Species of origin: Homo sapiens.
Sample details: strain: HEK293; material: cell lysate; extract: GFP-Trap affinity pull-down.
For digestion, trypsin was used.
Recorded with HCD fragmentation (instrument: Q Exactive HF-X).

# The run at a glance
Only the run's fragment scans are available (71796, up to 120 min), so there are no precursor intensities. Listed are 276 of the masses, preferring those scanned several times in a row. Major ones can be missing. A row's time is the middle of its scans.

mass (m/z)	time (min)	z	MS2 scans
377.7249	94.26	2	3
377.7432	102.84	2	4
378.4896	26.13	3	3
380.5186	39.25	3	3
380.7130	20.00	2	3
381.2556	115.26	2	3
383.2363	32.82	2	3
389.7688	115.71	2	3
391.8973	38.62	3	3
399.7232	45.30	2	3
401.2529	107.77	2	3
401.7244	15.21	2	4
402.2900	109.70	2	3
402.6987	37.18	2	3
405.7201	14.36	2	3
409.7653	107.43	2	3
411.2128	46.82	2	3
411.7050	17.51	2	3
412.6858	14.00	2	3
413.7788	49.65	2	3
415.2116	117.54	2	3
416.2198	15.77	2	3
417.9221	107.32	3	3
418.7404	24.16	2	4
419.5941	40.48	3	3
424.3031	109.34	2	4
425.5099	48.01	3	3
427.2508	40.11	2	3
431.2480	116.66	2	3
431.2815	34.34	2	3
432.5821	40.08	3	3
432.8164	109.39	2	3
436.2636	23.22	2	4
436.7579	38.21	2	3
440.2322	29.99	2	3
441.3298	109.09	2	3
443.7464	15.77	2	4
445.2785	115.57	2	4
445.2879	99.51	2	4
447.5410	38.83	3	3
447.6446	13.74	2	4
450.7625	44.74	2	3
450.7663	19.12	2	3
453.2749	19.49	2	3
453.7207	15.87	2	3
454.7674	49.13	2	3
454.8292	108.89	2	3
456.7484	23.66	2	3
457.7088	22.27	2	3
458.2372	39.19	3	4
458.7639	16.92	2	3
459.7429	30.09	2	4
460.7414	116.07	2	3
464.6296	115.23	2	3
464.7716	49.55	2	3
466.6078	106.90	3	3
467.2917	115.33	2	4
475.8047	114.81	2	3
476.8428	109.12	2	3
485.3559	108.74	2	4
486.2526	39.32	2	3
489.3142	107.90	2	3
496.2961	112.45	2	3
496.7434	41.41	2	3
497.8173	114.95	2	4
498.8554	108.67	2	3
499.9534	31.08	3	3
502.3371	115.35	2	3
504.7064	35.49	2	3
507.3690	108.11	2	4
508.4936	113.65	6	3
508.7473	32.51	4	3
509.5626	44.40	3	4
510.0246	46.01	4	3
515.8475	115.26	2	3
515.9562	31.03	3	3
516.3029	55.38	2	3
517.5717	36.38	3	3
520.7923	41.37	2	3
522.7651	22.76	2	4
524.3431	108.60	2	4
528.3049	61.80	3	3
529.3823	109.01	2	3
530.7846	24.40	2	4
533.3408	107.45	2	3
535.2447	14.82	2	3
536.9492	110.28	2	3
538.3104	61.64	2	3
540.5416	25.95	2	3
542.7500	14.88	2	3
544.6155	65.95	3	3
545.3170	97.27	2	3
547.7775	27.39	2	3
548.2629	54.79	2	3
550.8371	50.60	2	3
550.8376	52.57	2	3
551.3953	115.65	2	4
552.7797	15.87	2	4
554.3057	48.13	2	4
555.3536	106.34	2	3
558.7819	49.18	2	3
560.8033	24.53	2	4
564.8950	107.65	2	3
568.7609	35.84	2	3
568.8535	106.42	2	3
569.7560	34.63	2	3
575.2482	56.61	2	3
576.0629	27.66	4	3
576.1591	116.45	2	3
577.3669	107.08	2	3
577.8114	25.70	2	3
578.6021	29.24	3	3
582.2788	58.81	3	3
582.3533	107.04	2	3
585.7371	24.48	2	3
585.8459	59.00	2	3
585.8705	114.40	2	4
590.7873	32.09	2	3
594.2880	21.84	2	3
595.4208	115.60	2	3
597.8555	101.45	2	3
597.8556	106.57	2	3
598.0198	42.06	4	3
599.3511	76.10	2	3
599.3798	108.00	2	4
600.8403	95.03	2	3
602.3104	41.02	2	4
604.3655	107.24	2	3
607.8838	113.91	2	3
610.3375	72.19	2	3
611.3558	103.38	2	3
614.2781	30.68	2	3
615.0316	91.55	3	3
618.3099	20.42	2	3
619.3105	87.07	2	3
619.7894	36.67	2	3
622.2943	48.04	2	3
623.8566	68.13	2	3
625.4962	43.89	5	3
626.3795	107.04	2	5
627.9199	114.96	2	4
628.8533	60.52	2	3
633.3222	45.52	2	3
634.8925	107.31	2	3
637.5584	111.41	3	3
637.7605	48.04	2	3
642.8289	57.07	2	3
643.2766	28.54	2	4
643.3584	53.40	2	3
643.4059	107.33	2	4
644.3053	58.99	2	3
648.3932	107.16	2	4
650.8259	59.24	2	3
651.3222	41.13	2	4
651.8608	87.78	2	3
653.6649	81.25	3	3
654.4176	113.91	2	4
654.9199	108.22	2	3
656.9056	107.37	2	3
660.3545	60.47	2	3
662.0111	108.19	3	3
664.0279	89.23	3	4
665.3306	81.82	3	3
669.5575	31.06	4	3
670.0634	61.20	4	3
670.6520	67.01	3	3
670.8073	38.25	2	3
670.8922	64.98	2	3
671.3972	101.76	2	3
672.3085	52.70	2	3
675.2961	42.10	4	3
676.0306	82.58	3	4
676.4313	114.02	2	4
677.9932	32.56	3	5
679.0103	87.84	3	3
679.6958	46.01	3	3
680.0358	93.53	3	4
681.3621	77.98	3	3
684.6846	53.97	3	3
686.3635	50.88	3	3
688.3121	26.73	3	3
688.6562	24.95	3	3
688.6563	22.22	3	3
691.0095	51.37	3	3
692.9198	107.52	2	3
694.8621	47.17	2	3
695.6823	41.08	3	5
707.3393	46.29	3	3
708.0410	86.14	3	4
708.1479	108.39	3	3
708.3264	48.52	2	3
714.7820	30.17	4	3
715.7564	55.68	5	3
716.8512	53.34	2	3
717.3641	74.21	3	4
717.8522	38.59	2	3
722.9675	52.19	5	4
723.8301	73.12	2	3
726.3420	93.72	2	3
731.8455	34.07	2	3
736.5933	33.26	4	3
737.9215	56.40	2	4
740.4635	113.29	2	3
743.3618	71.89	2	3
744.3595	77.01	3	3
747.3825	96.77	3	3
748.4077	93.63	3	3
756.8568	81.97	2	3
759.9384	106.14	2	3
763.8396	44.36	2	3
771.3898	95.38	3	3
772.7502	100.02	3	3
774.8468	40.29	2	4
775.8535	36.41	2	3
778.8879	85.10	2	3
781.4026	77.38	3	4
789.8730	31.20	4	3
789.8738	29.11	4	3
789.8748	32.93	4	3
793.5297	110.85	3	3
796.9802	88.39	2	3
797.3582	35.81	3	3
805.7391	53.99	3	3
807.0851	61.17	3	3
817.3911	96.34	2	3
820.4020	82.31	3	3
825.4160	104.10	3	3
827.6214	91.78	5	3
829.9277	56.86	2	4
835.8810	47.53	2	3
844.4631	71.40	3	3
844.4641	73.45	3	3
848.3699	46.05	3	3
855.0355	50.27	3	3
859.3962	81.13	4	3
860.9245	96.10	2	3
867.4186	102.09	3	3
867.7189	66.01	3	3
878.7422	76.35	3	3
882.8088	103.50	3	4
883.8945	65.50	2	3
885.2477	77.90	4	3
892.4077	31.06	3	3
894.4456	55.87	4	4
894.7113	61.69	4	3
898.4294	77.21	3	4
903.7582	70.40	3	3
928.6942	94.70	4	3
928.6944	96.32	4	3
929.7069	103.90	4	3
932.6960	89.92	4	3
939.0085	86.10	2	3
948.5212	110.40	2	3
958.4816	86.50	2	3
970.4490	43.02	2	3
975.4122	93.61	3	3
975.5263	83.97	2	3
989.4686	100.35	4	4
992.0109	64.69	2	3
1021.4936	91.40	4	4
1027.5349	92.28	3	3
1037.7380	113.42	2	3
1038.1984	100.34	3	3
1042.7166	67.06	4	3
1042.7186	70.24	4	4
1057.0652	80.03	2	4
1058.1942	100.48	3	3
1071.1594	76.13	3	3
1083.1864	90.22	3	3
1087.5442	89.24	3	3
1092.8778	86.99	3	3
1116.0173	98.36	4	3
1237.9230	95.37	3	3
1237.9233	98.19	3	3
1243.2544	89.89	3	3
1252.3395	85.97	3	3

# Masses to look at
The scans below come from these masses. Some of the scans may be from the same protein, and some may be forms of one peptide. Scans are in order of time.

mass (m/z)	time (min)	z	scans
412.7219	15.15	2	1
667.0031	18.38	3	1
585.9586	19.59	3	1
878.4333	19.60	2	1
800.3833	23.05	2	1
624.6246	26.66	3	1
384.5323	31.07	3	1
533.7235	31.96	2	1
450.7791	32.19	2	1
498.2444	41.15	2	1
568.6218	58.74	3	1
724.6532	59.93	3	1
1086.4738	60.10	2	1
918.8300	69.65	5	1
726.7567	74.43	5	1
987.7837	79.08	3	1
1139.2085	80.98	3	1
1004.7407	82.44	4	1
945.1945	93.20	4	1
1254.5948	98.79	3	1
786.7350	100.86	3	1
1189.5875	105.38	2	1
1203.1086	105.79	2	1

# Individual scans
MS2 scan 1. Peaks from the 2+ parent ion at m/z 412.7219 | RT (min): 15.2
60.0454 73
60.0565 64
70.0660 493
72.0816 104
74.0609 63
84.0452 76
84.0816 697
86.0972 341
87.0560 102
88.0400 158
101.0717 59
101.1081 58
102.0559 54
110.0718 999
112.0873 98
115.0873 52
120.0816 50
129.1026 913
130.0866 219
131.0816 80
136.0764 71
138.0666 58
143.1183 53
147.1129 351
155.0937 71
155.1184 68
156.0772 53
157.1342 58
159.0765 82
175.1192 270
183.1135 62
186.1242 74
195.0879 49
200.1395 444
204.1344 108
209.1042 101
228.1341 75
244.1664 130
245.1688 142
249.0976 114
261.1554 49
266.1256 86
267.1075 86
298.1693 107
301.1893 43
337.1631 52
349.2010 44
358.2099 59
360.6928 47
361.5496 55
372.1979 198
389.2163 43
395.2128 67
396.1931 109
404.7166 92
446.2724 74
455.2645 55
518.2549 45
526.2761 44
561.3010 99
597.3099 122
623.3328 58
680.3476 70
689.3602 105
Annotated peaks: 84.0452 is Imm-Q-NH3, 84.0816 is Imm-K-NH3, 86.0972 is Imm-L/I, 87.0560 is a1, 101.0717 is Imm-Q, 101.1081 is Imm-K, 110.0718 is Imm-H, 129.1026 is y1-H2O, 130.0866 is y1-NH3, 147.1129 is y1, 200.1395 is a2, 228.1341 is b2, 261.1554 is y2, 337.1631 is internal-AHQ, 389.2163 is y3, 526.2761 is y4, 597.3099 is y5
Best candidate: NIAHQNK (confidence 98%)
Source protein: Protein deacetylase HDAC6 (HDAC6, Q9UBN7)

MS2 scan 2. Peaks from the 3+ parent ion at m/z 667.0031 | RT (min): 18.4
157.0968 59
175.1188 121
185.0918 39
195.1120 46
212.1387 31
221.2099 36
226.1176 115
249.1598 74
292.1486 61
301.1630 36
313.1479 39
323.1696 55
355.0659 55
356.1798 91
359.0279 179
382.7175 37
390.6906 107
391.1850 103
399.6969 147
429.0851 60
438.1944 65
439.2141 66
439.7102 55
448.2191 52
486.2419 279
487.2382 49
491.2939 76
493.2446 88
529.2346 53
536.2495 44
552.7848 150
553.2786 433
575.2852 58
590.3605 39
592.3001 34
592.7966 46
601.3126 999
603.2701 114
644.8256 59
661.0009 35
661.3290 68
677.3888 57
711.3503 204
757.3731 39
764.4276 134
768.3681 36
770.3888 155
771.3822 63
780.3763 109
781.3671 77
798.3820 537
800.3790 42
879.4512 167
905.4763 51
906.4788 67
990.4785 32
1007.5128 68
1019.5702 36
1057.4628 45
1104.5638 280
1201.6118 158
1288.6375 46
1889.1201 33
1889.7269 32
Annotated peaks: 157.0968 is internal-SP-CO, 175.1188 is y1, 185.0918 is internal-SP, 195.1120 is internal-PP, 226.1176 is internal-PQ, 292.1486 is b5^2, 313.1479 is internal-PQS, 323.1696 is internal-PPQ, 356.1798 is b6^2, 382.7175 is y7^2, 390.6906 is b7-H2O^2, 391.1850 is b7-NH3^2, 399.6969 is b7^2, 438.1944 is internal-PPQD, 439.2141 is b8-H2O^2, 439.7102 is b8-NH3^2, 448.2191 is b8^2, 486.2419 is b4, 491.2939 is y4, 552.7848 is y10^2, 590.3605 is y5, 592.3001 is y11-H2O^2, 592.7966 is y11-NH3^2, 601.3126 is y11^2, 644.8256 is y12^2, 661.0009 is precursor-H2O^3, 661.3290 is precursor-NH3^3, 677.3888 is y6, 711.3503 is b6, 757.3731 is y14^2, 764.4276 is y7, 770.3888 is a7, 780.3763 is b7-H2O, 781.3671 is b7-NH3, 798.3820 is b7, 879.4512 is y8, 990.4785 is y9-NH3, 1007.5128 is y9, 1104.5638 is y10, 1201.6118 is y11, 1288.6375 is y12
Best candidate: SRQNPQSPPQDSSVTSKR (confidence 99%)
Source protein: Protein deacetylase HDAC6 (HDAC6, Q9UBN7)

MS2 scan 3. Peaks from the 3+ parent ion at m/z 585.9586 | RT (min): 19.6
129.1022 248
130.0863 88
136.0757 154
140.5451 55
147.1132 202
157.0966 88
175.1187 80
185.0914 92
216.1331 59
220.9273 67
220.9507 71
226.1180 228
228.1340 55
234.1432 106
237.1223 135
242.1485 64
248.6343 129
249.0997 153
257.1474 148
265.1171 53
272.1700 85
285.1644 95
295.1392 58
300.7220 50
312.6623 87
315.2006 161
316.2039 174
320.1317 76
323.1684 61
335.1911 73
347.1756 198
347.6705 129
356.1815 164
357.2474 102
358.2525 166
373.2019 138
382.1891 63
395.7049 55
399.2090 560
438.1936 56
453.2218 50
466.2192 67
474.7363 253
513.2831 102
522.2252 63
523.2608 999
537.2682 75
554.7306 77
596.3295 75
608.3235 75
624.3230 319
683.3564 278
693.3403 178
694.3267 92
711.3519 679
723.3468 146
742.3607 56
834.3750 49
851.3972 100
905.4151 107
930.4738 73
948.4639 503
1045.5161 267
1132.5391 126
Annotated peaks: 129.1022 is y1-H2O, 130.0863 is y1-NH3, 147.1132 is y1, 157.0966 is internal-SP-CO, 185.0914 is internal-SP, 216.1331 is y2-H2O, 226.1180 is internal-PQ, 234.1432 is y2, 248.6343 is b4^2, 285.1644 is b2, 312.6623 is b5^2, 323.1684 is internal-PPQ, 335.1911 is y3, 347.1756 is b6-H2O^2, 347.6705 is b6-NH3^2, 356.1815 is b6^2, 382.1891 is b3-NH3, 395.7049 is b7-H2O^2, 399.2090 is b3, 453.2218 is y13^3, 466.2192 is y9-NH3^2, 474.7363 is y9^2, 523.2608 is y10^2, 596.3295 is a5, 608.3235 is y6, 624.3230 is b5, 683.3564 is a6, 693.3403 is b6-H2O, 694.3267 is b6-NH3, 711.3519 is b6, 723.3468 is y7, 834.3750 is y8-NH3, 851.3972 is y8, 948.4639 is y9, 1045.5161 is y10, 1132.5391 is y11
Best candidate: RQNPQSPPQDSSVTSK (confidence 99%)
Source protein: Protein deacetylase HDAC6 (HDAC6, Q9UBN7)

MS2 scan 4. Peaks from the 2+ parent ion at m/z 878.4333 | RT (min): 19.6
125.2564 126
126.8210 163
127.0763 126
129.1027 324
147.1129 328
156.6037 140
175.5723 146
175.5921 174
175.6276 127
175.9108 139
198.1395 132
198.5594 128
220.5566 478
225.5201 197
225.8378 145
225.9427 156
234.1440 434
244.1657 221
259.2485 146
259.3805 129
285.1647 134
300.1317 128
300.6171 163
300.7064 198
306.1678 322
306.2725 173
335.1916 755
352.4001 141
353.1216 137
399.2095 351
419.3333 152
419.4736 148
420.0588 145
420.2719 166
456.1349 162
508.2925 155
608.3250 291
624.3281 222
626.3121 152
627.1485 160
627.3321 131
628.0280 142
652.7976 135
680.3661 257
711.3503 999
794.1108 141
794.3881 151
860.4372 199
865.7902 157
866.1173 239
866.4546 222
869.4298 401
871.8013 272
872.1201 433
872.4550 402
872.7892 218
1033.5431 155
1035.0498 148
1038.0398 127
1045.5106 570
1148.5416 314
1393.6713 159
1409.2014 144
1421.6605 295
Same neutral mass as scan 3, in a different charge state and at about the same time. The peaks in common include scan 3's b3, b5, b6, y1, y2, y3, y6 and y10.
Annotated peaks: 129.1027 is y1-H2O, 147.1129 is y1, 234.1440 is y2, 285.1647 is b2, 335.1916 is y3, 399.2095 is b3, 608.3250 is y6, 624.3281 is b5, 652.7976 is b12-H2O^2, 711.3503 is b6, 869.4298 is precursor-H2O^2, 1045.5106 is y10, 1148.5416 is b10, 1393.6713 is a13, 1421.6605 is b13
Best candidate: RQNPQSPPQDSSVTSK (confidence 99%)
Source protein: Protein deacetylase HDAC6 (HDAC6, Q9UBN7)

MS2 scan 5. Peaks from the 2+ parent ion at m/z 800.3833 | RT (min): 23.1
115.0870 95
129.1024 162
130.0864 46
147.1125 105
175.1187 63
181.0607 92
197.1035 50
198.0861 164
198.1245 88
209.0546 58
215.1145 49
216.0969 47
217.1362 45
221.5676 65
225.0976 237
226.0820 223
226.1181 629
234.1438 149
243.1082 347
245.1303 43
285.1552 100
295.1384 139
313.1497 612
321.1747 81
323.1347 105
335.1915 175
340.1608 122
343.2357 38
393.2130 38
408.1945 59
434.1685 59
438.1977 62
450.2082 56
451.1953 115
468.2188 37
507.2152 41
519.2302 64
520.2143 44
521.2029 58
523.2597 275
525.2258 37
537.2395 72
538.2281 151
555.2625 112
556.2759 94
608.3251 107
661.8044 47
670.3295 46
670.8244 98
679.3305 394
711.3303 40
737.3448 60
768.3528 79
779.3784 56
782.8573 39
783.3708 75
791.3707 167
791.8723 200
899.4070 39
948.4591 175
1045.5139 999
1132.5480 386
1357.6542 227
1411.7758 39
Relative to scan 4, this peptide measures about 156.10 Da lighter. Recurring here: that scan's y1, y2, y3, y6 and y10. Moved by the same mass: that scan's b3 to 243.1082 (b2 here), b5 to 468.2188 (b4 here).
Annotated peaks: 129.1024 is y1-H2O, 130.0864 is y1-NH3, 147.1125 is y1, 198.0861 is internal-QS-H2O, 198.1245 is internal-PQ-CO, 215.1145 is a2, 216.0969 is internal-QS, 225.0976 is b2-H2O, 226.0820 is b2-NH3, 226.1181 is internal-PQ, 234.1438 is y2, 243.1082 is b2, 295.1384 is internal-PQS-H2O, 313.1497 is internal-PQS, 323.1347 is b3-NH3, 335.1915 is y3, 340.1608 is b3, 438.1977 is internal-PPQD, 450.2082 is b4-H2O, 451.1953 is b4-NH3, 468.2188 is b4, 523.2597 is y10^2, 525.2258 is internal-PPQDS, 537.2395 is b5-H2O, 538.2281 is b5-NH3, 608.3251 is y6, 670.3295 is y13-H2O^2, 670.8244 is y13-NH3^2, 679.3305 is y13^2, 791.3707 is precursor-H2O^2, 791.8723 is precursor-NH3^2, 948.4591 is y9, 1045.5139 is y10, 1132.5480 is y11, 1357.6542 is y13
Best candidate: QNPQSPPQDSSVTSK (confidence 99%)
Source protein: Protein deacetylase HDAC6 (HDAC6, Q9UBN7)

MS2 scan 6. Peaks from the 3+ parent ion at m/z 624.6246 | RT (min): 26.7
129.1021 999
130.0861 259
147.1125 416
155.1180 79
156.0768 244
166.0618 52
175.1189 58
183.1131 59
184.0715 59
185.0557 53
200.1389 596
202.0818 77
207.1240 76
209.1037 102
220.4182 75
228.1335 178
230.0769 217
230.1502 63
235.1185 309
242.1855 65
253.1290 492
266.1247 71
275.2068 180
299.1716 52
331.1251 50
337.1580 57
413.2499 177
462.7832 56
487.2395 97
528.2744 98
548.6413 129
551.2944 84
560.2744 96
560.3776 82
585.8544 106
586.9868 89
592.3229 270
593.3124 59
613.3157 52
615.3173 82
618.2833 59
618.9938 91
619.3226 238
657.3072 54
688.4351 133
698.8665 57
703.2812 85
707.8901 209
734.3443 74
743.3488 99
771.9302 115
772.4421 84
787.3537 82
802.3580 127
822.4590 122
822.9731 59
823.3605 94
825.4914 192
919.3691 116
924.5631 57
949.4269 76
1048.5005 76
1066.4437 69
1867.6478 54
Annotated peaks: 156.0768 is y1, 200.1389 is a2, 228.1335 is b2, 235.1185 is y2-H2O, 253.1290 is y2, 299.1716 is b3, 487.2395 is y4, 618.2833 is y5, 787.3537 is y13^2, 919.3691 is y8, 1066.4437 is y9
Best candidate: NIAHQNKFGEDMPHPH (confidence 99%)
Source protein: Protein deacetylase HDAC6 (HDAC6, Q9UBN7)
Likely also present: NDTKEDVFVHQTAIKK/3 at m/z 625.00, with 147.1125 is y1, 230.0769 is b2, 275.2068 is y2, 331.1251 is b3, 560.3776 is y5, 688.4351 is y6, 802.3580 is b7, 825.4914 is y7, 924.5631 is y8, 949.4269 is b8, 1048.5005 is b9

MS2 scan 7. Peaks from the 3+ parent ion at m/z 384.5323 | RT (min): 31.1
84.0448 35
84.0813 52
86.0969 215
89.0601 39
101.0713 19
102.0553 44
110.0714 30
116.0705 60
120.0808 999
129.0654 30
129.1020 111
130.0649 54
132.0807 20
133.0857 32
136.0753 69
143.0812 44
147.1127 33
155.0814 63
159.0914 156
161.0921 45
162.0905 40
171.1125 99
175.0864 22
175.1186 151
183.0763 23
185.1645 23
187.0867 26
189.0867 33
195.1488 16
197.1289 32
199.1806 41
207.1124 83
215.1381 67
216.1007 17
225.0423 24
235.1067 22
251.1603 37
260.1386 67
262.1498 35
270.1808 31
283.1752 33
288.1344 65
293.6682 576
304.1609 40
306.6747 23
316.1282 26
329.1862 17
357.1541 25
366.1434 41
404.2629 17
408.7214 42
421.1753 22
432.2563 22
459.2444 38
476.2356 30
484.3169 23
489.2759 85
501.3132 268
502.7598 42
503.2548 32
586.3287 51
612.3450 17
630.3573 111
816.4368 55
Annotated peaks: 84.0448 is Imm-E-H2O, 84.0813 is Imm-K-NH3, 102.0553 is Imm-E, 120.0808 is Imm-F, 159.0914 is Imm-W, 161.0921 is internal-ST-CO, 175.1186 is y1, 189.0867 is internal-ST, 207.1124 is a2, 235.1067 is b2, 251.1603 is y4^2, 260.1386 is internal-TW-CO, 288.1344 is internal-TW, 306.6747 is y5-H2O^2, 316.1282 is internal-WE, 404.2629 is y3, 408.7214 is y6^2, 459.2444 is y7^2, 501.3132 is y4, 502.7598 is y8^2, 612.3450 is y5-H2O, 630.3573 is y5, 816.4368 is y6
Best candidate: FSTWEPTKR (confidence 99%)
Source protein: Ubiquitin carboxyl-terminal hydrolase 22 (USP22, Q9UPT9)

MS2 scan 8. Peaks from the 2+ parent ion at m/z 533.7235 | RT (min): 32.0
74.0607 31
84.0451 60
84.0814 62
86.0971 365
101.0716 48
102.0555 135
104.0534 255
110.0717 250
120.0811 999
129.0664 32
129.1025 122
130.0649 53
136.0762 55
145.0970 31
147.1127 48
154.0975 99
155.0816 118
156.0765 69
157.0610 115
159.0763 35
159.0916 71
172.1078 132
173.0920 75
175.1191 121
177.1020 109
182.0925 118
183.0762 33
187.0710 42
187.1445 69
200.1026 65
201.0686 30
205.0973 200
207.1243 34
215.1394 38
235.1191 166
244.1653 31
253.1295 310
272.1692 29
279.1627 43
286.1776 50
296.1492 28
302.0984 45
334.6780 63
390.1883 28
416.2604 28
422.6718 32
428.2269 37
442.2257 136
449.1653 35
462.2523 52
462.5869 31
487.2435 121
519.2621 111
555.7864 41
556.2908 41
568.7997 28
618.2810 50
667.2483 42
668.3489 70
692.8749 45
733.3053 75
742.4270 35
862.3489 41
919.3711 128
Against scan 6, the neutral mass is about 805.42 Da lighter. The peaks in common include scan 6's y1, y2, y4, y5 and y8.
Annotated peaks: 84.0451 is Imm-E-H2O, 102.0555 is Imm-E, 104.0534 is Imm-M, 110.0717 is Imm-H, 120.0811 is Imm-F, 156.0765 is y1, 159.0763 is internal-GE-CO, 177.1020 is a2, 187.0710 is internal-GE, 205.0973 is b2, 235.1191 is y2-H2O, 253.1295 is y2, 302.0984 is internal-GED, 390.1883 is y3, 422.6718 is y7-H2O^2, 449.1653 is b4, 487.2435 is y4, 618.2810 is y5, 733.3053 is y6, 862.3489 is y7, 919.3711 is y8
Best candidate: FGEDMPHPH (confidence 99%)
Source protein: Protein deacetylase HDAC6 (HDAC6, Q9UBN7)

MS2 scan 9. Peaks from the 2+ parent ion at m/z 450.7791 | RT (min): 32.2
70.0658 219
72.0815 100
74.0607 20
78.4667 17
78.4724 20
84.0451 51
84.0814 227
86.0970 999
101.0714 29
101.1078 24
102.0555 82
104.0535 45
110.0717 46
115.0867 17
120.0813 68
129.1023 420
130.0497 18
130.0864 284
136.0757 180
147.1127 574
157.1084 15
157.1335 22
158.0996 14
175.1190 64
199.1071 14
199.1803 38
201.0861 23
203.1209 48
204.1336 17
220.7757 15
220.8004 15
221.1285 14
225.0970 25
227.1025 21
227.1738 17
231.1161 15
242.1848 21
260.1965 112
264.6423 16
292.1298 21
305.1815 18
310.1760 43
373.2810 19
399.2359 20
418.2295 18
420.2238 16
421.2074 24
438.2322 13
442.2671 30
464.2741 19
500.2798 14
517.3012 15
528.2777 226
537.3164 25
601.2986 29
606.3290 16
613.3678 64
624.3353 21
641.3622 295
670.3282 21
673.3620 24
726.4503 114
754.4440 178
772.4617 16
Annotated peaks: 84.0451 is Imm-E-H2O, 84.0814 is Imm-K-NH3, 86.0970 is Imm-L/I, 101.1078 is Imm-K, 102.0555 is Imm-E, 129.1023 is y1-H2O, 130.0864 is y1-NH3, 147.1127 is y1, 199.1803 is internal-LL-CO, 227.1738 is internal-LL, 242.1848 is y2-H2O, 260.1965 is y2, 264.6423 is b4^2, 373.2810 is y3, 399.2359 is b3, 442.2671 is precursor-NH3^2, 500.2798 is a4, 528.2777 is b4, 613.3678 is a5, 624.3353 is b5-NH3, 641.3622 is b5, 726.4503 is a6, 754.4440 is b6
Best candidate: RELELLK (confidence 65%); or LREEILK (confidence 5%); or something else (confidence 30%)
More than one peptide fits the precursor and some of the fragments.
Source protein: Ubiquitin carboxyl-terminal hydrolase 22 (USP22, Q9UPT9) (or a close relative), if the peptide is right

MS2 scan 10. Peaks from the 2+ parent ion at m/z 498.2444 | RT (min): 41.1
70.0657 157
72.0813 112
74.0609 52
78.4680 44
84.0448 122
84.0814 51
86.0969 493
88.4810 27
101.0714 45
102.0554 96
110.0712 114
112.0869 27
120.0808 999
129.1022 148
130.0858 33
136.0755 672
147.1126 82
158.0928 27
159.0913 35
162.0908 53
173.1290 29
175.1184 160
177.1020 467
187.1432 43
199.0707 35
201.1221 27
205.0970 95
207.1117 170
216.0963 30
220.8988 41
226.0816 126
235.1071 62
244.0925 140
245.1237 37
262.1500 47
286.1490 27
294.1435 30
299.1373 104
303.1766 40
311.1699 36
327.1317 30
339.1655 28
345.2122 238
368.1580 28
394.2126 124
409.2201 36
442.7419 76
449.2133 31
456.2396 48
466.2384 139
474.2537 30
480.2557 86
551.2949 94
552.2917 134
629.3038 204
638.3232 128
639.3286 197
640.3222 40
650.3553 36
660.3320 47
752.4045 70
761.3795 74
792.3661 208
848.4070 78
Compared with scan 7, the neutral mass is about 156.10 Da lighter. Recurring here: that scan's b2. Shifted by that mass: scan 7's y4 to 345.2122 (y3 here), y5 to 474.2537 (y4 here), y6 to 660.3320 (y5 here).
Annotated peaks: 70.0657 is Imm-P, 74.0609 is Imm-T, 84.0448 is Imm-E-H2O, 84.0814 is Imm-K-NH3, 102.0554 is Imm-E, 120.0808 is Imm-F, 129.1022 is y1-H2O, 130.0858 is y1-NH3, 147.1126 is y1, 159.0913 is Imm-W, 207.1117 is a2, 235.1071 is b2, 345.2122 is y3, 456.2396 is y4-H2O, 474.2537 is y4, 660.3320 is y5, 761.3795 is y6, 848.4070 is y7
Best candidate: FSTWEPTK (confidence 99%)
Source protein: Ubiquitin carboxyl-terminal hydrolase 22 (USP22, Q9UPT9)

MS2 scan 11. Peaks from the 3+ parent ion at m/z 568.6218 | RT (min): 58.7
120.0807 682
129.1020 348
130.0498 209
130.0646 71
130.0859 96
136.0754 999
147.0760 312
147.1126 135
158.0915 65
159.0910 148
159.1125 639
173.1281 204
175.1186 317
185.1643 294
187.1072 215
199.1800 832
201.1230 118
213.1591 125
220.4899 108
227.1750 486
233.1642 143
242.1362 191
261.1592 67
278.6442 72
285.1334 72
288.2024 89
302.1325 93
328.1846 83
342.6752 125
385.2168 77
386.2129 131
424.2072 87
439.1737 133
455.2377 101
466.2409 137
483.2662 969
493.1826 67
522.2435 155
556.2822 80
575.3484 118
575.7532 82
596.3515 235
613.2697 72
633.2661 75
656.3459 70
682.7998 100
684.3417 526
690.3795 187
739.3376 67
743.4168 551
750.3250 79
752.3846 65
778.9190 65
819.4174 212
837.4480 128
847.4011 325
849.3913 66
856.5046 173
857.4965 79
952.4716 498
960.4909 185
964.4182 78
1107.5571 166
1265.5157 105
Annotated peaks: 130.0498 is y1-NH3, 147.0760 is y1, 159.0910 is Imm-W, 199.1800 is a2, 227.1750 is b2, 328.1846 is internal-IVD, 575.7532 is y10^2, 613.2697 is y6, 633.2661 is y11^2, 682.7998 is y12^2, 739.3376 is y13^2, 750.3250 is y7, 837.4480 is b7-H2O, 849.3913 is y8, 964.4182 is y9, 1265.5157 is y11
Best candidate: ILIVDWDVHHGNGTQ (confidence 99%)
Source protein: Protein deacetylase HDAC6 (HDAC6, Q9UBN7) (or a close relative)

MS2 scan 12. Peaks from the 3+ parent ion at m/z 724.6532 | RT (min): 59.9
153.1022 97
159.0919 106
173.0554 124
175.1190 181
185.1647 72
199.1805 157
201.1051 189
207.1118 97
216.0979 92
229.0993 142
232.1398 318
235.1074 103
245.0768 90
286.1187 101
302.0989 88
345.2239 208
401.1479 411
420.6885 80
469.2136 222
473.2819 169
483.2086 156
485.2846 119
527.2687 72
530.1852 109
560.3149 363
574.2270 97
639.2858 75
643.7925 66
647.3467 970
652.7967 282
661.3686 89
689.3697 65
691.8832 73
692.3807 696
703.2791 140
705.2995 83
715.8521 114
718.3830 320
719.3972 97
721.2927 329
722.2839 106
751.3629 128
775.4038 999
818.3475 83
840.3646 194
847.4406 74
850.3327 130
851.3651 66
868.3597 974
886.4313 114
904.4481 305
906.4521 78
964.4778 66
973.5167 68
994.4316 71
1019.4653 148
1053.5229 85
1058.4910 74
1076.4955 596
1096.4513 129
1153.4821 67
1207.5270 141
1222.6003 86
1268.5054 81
Annotated peaks: 173.0554 is internal-GD, 175.1190 is y1, 201.1051 is internal-PM-CO, 216.0979 is internal-SQ, 229.0993 is internal-PM, 232.1398 is y2, 245.0768 is internal-DE, 302.0989 is internal-GDE, 345.2239 is y3, 401.1479 is internal-PMGD, 473.2819 is y4, 483.2086 is b8^2, 560.3149 is y5, 574.2270 is b5, 643.7925 is y13-H2O^2, 647.3467 is y6, 652.7967 is y13^2, 703.2791 is b6-H2O, 718.3830 is y7, 721.2927 is b6, 775.4038 is y8, 840.3646 is a7, 850.3327 is b16^2, 868.3597 is b7, 886.4313 is y9-H2O, 904.4481 is y9, 1019.4653 is y10, 1058.4910 is y11-H2O, 1076.4955 is y11, 1096.4513 is b9, 1153.4821 is b10, 1207.5270 is y12, 1268.5054 is b11
Best candidate: YDHGTFFPMGDEGASSQIGR (confidence 99%)
Source protein: Protein deacetylase HDAC6 (HDAC6, Q9UBN7)

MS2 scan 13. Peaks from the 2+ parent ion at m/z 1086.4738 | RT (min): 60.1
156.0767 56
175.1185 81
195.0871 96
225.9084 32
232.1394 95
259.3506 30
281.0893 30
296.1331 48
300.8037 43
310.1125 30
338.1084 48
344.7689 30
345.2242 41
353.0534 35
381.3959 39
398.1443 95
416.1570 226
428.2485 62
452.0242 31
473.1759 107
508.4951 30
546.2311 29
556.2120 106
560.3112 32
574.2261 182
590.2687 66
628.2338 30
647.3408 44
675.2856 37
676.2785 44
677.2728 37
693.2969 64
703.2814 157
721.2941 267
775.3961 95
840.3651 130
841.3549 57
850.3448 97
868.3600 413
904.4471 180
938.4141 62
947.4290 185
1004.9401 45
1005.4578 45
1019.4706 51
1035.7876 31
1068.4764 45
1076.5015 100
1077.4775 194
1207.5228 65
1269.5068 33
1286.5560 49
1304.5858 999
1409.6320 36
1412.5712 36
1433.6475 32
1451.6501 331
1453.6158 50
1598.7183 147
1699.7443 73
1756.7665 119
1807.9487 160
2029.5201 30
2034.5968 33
Same neutral mass as scan 12, at another charge and at about the same time. The peaks in common include scan 12's y3, y5, y6, y8, y9, y10, y11 and y12.
Annotated peaks: 175.1185 is y1, 195.0871 is internal-HG, 232.1394 is y2, 296.1331 is internal-HGT, 310.1125 is internal-DHG, 345.2242 is y3, 398.1443 is b3-H2O, 416.1570 is b3, 473.1759 is b4, 546.2311 is a5, 556.2120 is b5-H2O, 560.3112 is y5, 574.2261 is b5, 647.3408 is y6, 693.2969 is a6, 703.2814 is b6-H2O, 721.2941 is b6, 775.3961 is y8, 840.3651 is a7, 850.3448 is b16^2, 868.3600 is b7, 904.4471 is y9, 938.4141 is y18-H2O^2, 947.4290 is y18^2, 1004.9401 is y19^2, 1019.4706 is y10, 1076.5015 is y11, 1077.4775 is precursor-H2O^2, 1207.5228 is y12, 1286.5560 is y13-H2O, 1304.5858 is y13, 1433.6475 is y14-H2O, 1451.6501 is y14, 1598.7183 is y15, 1699.7443 is y16, 1756.7665 is y17
Best candidate: YDHGTFFPMGDEGASSQIGR (confidence 99%)
Source protein: Protein deacetylase HDAC6 (HDAC6, Q9UBN7)

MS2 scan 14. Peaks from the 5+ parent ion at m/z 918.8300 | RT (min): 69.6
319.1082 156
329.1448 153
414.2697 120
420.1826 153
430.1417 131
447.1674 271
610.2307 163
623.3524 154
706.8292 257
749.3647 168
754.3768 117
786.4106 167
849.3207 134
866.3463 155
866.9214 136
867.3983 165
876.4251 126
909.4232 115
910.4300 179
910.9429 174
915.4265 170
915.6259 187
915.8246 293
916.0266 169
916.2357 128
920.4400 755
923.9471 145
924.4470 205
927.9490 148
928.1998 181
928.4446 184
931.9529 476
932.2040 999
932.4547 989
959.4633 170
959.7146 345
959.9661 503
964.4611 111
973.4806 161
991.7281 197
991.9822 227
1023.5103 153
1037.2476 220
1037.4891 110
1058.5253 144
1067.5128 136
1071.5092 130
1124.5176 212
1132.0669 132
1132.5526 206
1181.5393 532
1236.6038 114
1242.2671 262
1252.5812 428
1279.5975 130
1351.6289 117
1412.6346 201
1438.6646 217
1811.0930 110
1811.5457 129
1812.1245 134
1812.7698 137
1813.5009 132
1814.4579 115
Annotated peaks: 319.1082 is b3, 430.1417 is b4-NH3, 447.1674 is b4, 610.2307 is b5, 623.3524 is y5, 786.4106 is y6, 849.3207 is b7-NH3, 866.3463 is b7, 866.9214 is y15^2, 915.4265 is precursor-NH3^5, 915.6259 is precursor-NH3^5 isotope, 915.8246 is precursor-NH3^5 2nd isotope, 916.0266 is precursor-NH3^5 3rd isotope, 923.9471 is y16^2, 924.4470 is y16^2 isotope, 964.4611 is y17-H2O^2, 973.4806 is y17^2, 1058.5253 is y19^2, 1067.5128 is y9, 1132.0669 is y20^2, 1242.2671 is y33^3
Best candidate: M(ox)NGQYQQPTDSLNNDNKYSLFAVVNHQGTLESGHYTSFIR (confidence 90%)
Source protein: Ubiquitin carboxyl-terminal hydrolase 22 (USP22, Q9UPT9)

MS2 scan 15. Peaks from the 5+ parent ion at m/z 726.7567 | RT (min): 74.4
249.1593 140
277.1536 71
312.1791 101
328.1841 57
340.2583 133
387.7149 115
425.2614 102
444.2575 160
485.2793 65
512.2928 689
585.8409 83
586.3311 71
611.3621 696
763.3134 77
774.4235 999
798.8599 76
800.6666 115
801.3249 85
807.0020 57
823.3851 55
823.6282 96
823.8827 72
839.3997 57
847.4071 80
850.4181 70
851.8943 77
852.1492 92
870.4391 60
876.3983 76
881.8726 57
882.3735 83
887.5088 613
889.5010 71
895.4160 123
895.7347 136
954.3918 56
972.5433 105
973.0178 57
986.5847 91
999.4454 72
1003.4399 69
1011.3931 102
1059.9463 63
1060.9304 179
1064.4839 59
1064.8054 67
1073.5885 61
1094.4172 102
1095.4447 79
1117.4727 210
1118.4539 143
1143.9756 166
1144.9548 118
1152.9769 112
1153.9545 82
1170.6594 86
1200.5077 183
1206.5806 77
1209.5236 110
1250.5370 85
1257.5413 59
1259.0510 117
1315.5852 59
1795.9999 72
Annotated peaks: 249.1593 is internal-LY-CO, 277.1536 is internal-LY, 312.1791 is y2, 328.1841 is internal-IVD, 340.2583 is b3, 387.7149 is y6^2, 425.2614 is y3, 444.2575 is y7^2, 485.2793 is y8-NH3^2, 512.2928 is y4, 585.8409 is y10^2, 611.3621 is y5, 774.4235 is y6, 887.5088 is y7, 986.5847 is y8, 1064.4839 is y27^3, 1073.5885 is b9-H2O, 1170.6594 is y10
Best candidate: ILIVDWDVHHGNGTQHMFEDDPSVLYVSLHR (confidence 90%)
Source protein: Protein deacetylase HDAC6 (HDAC6, Q9UBN7)

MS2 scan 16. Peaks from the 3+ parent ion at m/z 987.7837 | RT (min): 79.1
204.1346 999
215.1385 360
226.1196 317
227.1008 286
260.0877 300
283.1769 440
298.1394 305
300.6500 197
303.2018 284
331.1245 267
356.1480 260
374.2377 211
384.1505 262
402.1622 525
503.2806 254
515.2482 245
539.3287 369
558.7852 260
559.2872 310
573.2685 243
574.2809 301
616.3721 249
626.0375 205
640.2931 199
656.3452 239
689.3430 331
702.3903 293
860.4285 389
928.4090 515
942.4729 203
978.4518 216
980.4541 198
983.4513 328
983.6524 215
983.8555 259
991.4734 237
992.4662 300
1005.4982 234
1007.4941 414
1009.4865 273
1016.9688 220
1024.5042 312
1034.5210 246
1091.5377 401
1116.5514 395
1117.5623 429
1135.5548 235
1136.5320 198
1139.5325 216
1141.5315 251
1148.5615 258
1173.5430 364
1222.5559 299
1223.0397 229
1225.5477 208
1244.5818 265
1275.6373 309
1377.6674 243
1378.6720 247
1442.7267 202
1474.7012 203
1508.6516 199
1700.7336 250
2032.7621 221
Annotated peaks: 204.1346 is y2, 298.1394 is internal-PEA, 303.2018 is y3, 374.2377 is y4, 503.2806 is y5, 559.2872 is y10-H2O^2, 573.2685 is b5, 616.3721 is y6, 640.2931 is internal-PEAIND, 860.4285 is y8, 928.4090 is b8, 1007.4941 is y9, 1016.9688 is y18^2, 1117.5623 is y10-H2O, 1135.5548 is y10, 1225.5477 is b11, 1508.6516 is y13
Best candidate: ILQDCPEEPEAINDEEQFDEIEAVGK selected as M+1 (confidence 90%)
Source protein: SEC14 domain and spectrin repeat-containing protein 1 (SESTD1, Q86VW0)

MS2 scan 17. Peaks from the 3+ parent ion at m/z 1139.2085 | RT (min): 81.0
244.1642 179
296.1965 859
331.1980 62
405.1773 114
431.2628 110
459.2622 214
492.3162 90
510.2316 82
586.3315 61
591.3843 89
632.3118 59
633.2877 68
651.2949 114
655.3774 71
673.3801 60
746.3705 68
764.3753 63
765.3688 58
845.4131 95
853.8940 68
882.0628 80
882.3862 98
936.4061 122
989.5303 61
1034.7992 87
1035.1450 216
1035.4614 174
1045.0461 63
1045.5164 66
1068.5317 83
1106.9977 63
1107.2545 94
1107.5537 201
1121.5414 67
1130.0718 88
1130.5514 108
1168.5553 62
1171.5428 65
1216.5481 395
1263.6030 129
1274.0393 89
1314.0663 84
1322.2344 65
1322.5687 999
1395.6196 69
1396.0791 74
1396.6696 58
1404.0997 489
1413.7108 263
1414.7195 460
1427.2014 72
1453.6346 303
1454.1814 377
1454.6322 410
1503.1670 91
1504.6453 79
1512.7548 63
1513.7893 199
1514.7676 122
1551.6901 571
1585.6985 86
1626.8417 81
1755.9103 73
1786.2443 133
Annotated peaks: 296.1965 is b3-H2O, 492.3162 is b5-H2O, 591.3843 is b6-H2O, 632.3118 is y11^2, 673.3801 is y5, 853.8940 is y16^2, 1034.7992 is y28^3, 1216.5481 is y22^2, 1263.6030 is y11, 1274.0393 is y23^2, 1314.0663 is y24-NH3^2, 1322.5687 is y24^2, 1404.0997 is y25^2, 1453.6346 is y26^2, 1503.1670 is y27^2, 1551.6901 is y28^2
Best candidate: LTVPVVYPDGTEQYFGSPSDMASTAENIRDR (confidence 90%)
Source protein: SEC14 domain and spectrin repeat-containing protein 1 (SESTD1, Q86VW0)

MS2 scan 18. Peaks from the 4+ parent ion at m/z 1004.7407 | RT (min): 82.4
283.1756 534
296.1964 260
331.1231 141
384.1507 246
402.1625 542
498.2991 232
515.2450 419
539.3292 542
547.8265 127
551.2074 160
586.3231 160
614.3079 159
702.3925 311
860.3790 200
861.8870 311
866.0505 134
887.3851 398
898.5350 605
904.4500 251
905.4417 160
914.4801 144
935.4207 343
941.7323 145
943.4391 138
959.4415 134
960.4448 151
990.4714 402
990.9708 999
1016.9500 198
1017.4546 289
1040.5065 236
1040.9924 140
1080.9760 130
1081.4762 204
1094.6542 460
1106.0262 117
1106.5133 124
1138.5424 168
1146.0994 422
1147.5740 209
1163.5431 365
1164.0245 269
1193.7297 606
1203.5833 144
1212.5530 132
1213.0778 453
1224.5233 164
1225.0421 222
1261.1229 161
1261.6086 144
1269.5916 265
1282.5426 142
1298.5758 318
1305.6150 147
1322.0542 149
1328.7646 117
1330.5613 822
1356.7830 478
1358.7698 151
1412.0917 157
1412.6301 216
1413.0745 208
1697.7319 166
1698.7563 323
Annotated peaks: 296.1964 is b3-H2O, 498.2991 is b9^2, 539.3292 is b10-NH3^2, 547.8265 is b10^2, 861.8870 is y16^2, 887.3851 is y24^3, 898.5350 is b8, 935.4207 is y17^2, 941.7323 is y25^3, 1016.9500 is y18^2, 1017.4546 is y18^2 isotope, 1080.9760 is y19^2, 1081.4762 is y19^2 isotope, 1094.6542 is b10, 1147.5740 is b20^2, 1193.7297 is b11, 1224.5233 is y22^2, 1261.6086 is y11-H2O, 1298.5758 is y24-CH4SO^2, 1322.0542 is y24-NH3^2, 1330.5613 is y24^2, 1356.7830 is b12, 1412.0917 is y25^2
Best candidate: SLLDRLTVPVVYPDGTEQYFGSPSDM(ox)ASTAENIRDR (confidence 90%)
Source protein: SEC14 domain and spectrin repeat-containing protein 1 (SESTD1, Q86VW0)

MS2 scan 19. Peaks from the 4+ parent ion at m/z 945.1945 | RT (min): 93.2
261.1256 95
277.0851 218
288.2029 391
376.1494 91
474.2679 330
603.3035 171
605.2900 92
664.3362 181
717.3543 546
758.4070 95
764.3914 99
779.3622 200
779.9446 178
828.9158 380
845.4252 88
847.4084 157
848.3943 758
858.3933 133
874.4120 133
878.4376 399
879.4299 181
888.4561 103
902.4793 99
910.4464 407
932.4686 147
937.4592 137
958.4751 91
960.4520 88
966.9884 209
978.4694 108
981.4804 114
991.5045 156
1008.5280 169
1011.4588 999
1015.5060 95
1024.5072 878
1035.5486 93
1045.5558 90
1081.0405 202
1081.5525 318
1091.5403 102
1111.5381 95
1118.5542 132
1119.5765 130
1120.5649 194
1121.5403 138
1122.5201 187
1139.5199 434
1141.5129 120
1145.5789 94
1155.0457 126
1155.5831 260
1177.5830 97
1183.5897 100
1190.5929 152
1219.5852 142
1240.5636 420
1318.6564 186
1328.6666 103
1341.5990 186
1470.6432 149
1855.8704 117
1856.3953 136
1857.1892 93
Annotated peaks: 261.1256 is internal-LM(ox), 277.0851 is internal-M(ox)E, 288.2029 is y2, 376.1494 is internal-DLM(ox), 474.2679 is y4, 603.3035 is y5, 605.2900 is b5, 664.3362 is b11^2, 717.3543 is y6, 764.3914 is b13^2, 828.9158 is b14^2, 847.4084 is b7, 848.3943 is y7, 910.4464 is b15^2, 958.4751 is b16-NH3^2, 960.4520 is b8-H2O, 966.9884 is b16^2, 978.4694 is b8, 1011.4588 is y8, 1015.5060 is b17-H2O^2, 1024.5072 is b17^2, 1081.0405 is b18^2, 1091.5403 is b9, 1139.5199 is y9, 1145.5789 is b19-H2O^2, 1190.5929 is b10, 1240.5636 is y10, 1341.5990 is y11, 1470.6432 is y12
Best candidate: FAEKEELMLVHSLEYIDLM(ox)ETTQYMNEGELR (confidence 99%)
Source protein: Protein deacetylase HDAC6 (HDAC6, Q9UBN7)

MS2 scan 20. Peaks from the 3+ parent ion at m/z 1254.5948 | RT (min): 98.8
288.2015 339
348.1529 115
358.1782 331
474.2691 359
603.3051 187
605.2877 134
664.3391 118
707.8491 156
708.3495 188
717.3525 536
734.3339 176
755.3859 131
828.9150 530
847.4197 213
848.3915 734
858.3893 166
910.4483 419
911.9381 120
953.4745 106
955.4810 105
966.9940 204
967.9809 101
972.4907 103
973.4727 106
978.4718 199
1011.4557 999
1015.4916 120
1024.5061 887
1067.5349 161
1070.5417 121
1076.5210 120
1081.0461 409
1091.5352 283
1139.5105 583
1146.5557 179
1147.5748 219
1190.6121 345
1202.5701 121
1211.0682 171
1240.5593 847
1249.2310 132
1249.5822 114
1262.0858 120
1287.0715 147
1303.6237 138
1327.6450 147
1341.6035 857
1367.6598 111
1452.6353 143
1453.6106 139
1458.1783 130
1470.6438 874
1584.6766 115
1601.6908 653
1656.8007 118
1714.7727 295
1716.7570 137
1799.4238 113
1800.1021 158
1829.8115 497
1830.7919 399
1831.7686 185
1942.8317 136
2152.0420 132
Against scan 19, the neutral mass is about 15.99 Da lighter. The peaks in common include that scan's y5, y6, y7, y8, y9, y10, y11 and y12.
Annotated peaks: 288.2015 is y2, 348.1529 is b3, 474.2691 is y4, 603.3051 is y5, 605.2877 is b5, 664.3391 is b11^2, 707.8491 is b12^2, 708.3495 is b12^2 isotope, 717.3525 is y6, 734.3339 is b6, 755.3859 is b13-H2O^2, 828.9150 is b14^2, 847.4197 is b7, 848.3915 is y7, 910.4483 is b15^2, 966.9940 is b16^2, 978.4718 is b8, 1011.4557 is y8, 1015.4916 is b17-H2O^2, 1024.5061 is b17^2, 1081.0461 is b18^2, 1091.5352 is b9, 1139.5105 is y9, 1146.5557 is b19^2, 1190.6121 is b10, 1202.5701 is b20-NH3^2, 1211.0682 is b20^2, 1240.5593 is y10, 1303.6237 is b22-NH3^2, 1327.6450 is b11, 1341.6035 is y11, 1367.6598 is b23-NH3^2, 1452.6353 is y12-H2O, 1453.6106 is y12-NH3, 1458.1783 is y24^2, 1470.6438 is y12, 1584.6766 is y13-NH3, 1601.6908 is y13, 1656.8007 is b14, 1714.7727 is y14, 1829.8115 is y15
Best candidate: FAEKEELMLVHSLEYIDLMETTQYMNEGELR (confidence 99%)
Source protein: Protein deacetylase HDAC6 (HDAC6, Q9UBN7)

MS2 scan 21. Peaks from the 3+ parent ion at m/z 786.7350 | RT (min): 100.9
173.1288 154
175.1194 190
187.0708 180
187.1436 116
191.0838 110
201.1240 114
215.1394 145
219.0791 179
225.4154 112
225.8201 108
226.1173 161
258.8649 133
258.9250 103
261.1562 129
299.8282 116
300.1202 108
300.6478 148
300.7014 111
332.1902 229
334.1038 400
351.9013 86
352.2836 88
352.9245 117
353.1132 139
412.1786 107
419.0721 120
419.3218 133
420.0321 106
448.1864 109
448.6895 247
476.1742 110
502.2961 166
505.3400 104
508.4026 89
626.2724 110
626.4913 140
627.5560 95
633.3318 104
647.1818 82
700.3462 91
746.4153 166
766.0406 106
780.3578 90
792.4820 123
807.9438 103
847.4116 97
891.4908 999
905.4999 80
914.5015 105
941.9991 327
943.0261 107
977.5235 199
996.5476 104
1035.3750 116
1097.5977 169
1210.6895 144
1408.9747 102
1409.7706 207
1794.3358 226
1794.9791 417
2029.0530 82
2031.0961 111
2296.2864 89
Annotated peaks: 187.0708 is b2, 226.1173 is internal-PAG, 261.1562 is y3, 332.1902 is y4, 334.1038 is b3, 412.1786 is b5-CH4SO, 476.1742 is b5, 502.2961 is y6, 633.3318 is y7, 746.4153 is y8, 891.4908 is y18^2, 941.9991 is y19^2, 977.5235 is y20^2, 996.5476 is y10, 1097.5977 is y11, 1210.6895 is y12, 1409.7706 is y14
Best candidate: GEM(ox)AATPAGFAQLTHLLMGLAGGK (confidence 99%)
Source protein: Protein deacetylase HDAC6 (HDAC6, Q9UBN7)

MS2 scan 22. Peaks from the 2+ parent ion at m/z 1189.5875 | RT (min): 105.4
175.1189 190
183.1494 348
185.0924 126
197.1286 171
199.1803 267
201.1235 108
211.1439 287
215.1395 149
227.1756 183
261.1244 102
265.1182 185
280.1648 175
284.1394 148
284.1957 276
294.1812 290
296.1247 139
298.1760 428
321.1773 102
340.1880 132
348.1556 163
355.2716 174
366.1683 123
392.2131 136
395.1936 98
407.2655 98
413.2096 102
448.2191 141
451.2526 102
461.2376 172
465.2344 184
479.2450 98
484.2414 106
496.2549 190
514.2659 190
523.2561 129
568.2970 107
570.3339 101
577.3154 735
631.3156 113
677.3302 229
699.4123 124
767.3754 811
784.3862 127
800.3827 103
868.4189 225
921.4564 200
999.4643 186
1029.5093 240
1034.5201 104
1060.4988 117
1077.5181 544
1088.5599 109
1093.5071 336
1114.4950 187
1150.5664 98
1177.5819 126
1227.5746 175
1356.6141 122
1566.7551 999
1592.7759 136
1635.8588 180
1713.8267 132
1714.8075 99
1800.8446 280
Annotated peaks: 197.1286 is b2-H2O, 215.1395 is b2, 298.1760 is b3-H2O, 321.1773 is y3, 340.1880 is internal-PLE, 348.1556 is internal-TTY-H2O, 366.1683 is internal-TTY, 392.2131 is y4, 451.2526 is a4, 461.2376 is b4-H2O, 465.2344 is internal-TTYV, 479.2450 is b4, 523.2561 is y5, 568.2970 is internal-PLELD, 767.3754 is y7, 868.4189 is y8, 999.4643 is y9, 1114.4950 is y10, 1227.5746 is y11, 1356.6141 is y12, 1566.7551 is y14, 1713.8267 is y15, 1800.8446 is y16
Best candidate: ITTYVSFPLELDMTPFMASSK (confidence 99%)
Source protein: Ubiquitin carboxyl-terminal hydrolase 22 (USP22, Q9UPT9)

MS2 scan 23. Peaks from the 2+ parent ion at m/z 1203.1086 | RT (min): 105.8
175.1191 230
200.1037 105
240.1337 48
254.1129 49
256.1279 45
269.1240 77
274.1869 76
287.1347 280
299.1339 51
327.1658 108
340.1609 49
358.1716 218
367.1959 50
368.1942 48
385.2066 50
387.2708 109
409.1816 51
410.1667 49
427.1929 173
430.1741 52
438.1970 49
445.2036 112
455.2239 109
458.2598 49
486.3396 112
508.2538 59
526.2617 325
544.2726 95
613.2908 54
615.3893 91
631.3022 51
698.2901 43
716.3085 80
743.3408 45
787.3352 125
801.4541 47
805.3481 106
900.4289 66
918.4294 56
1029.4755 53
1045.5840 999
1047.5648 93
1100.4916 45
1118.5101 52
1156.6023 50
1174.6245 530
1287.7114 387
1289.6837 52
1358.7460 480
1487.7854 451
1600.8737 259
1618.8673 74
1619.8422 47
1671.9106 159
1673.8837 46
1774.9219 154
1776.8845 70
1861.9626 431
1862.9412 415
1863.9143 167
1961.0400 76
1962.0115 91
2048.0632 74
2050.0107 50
Annotated peaks: 175.1191 is y1, 200.1037 is internal-AQ, 269.1240 is b3-H2O, 274.1869 is y2, 287.1347 is b3, 340.1609 is b4-H2O, 358.1716 is b4, 385.2066 is internal-ALEA, 387.2708 is y3, 427.1929 is b5-H2O, 445.2036 is b5, 486.3396 is y4, 526.2617 is b6-H2O, 544.2726 is b6, 613.2908 is b7-H2O, 615.3893 is y5, 631.3022 is b7, 716.3085 is b8-H2O, 787.3352 is b9-H2O, 801.4541 is y6, 805.3481 is b9, 900.4289 is b10-H2O, 918.4294 is b10, 1029.4755 is b11-H2O, 1045.5840 is y8, 1118.5101 is b12, 1156.6023 is y9-H2O, 1174.6245 is y9, 1287.7114 is y10, 1358.7460 is y11, 1487.7854 is y12, 1600.8737 is y13, 1671.9106 is y14, 1774.9219 is y15, 1861.9626 is y16, 2048.0632 is y18
Best candidate: SAQASVSCALEALEPFWEVLVR (confidence 99%)
Source protein: Protein deacetylase HDAC6 (HDAC6, Q9UBN7)

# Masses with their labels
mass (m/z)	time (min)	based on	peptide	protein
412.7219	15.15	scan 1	NIAHQNK	HDAC6
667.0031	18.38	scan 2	SRQNPQSPPQDSSVTSKR	HDAC6
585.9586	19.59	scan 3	RQNPQSPPQDSSVTSK	HDAC6
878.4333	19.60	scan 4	RQNPQSPPQDSSVTSK	HDAC6
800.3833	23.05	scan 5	QNPQSPPQDSSVTSK	HDAC6
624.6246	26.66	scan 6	NIAHQNKFGEDMPHPH	HDAC6
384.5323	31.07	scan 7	FSTWEPTKR	USP22
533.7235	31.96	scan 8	FGEDMPHPH	HDAC6
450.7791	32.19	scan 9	RELELLK (uncertain)	USP22 (or a close relative), if the peptide is right
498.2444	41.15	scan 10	FSTWEPTK	USP22
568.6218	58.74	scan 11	ILIVDWDVHHGNGTQ	HDAC6 (or a close relative)
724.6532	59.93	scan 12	YDHGTFFPMGDEGASSQIGR	HDAC6
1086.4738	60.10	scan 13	YDHGTFFPMGDEGASSQIGR	HDAC6
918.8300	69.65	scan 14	M(ox)NGQYQQPTDSLNNDNKYSLFAVVNHQGTLESGHYTSFIR	USP22
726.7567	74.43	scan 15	ILIVDWDVHHGNGTQHMFEDDPSVLYVSLHR	HDAC6
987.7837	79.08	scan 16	ILQDCPEEPEAINDEEQFDEIEAVGK selected as M+1	SESTD1
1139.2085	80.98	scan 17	LTVPVVYPDGTEQYFGSPSDMASTAENIRDR	SESTD1
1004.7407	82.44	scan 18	SLLDRLTVPVVYPDGTEQYFGSPSDM(ox)ASTAENIRDR	SESTD1
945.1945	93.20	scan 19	FAEKEELMLVHSLEYIDLM(ox)ETTQYMNEGELR	HDAC6
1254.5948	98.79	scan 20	FAEKEELMLVHSLEYIDLMETTQYMNEGELR	HDAC6
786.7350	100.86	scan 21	GEM(ox)AATPAGFAQLTHLLMGLAGGK	HDAC6
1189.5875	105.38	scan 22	ITTYVSFPLELDMTPFMASSK	USP22
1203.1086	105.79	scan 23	SAQASVSCALEALEPFWEVLVR	HDAC6

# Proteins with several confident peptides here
- Scans 1, 2, 3, 4, 5, 6, 8, 11, 12, 13, 15, 19, 20, 21 and 23: 12 peptides of Protein deacetylase HDAC6 (HDAC6, Q9UBN7). These scans cover residues 16-33, 135-165, 354-377, 419-440, 643-693 and 1200-1215 of its 1215 residues. 1 of the peptides could also come from a close relative.
- Scans 7, 10, 14 and 22: 4 peptides of Ubiquitin carboxyl-terminal hydrolase 22 (USP22, Q9UPT9). These scans cover residues 145-153, 422-442 and 446-485 of its 525 residues. Scan 9 may belong here too.
- Scans 16, 17 and 18: 3 peptides of SEC14 domain and spectrin repeat-containing protein 1 (SESTD1, Q86VW0). These scans cover residues 614-675 of its 696 residues.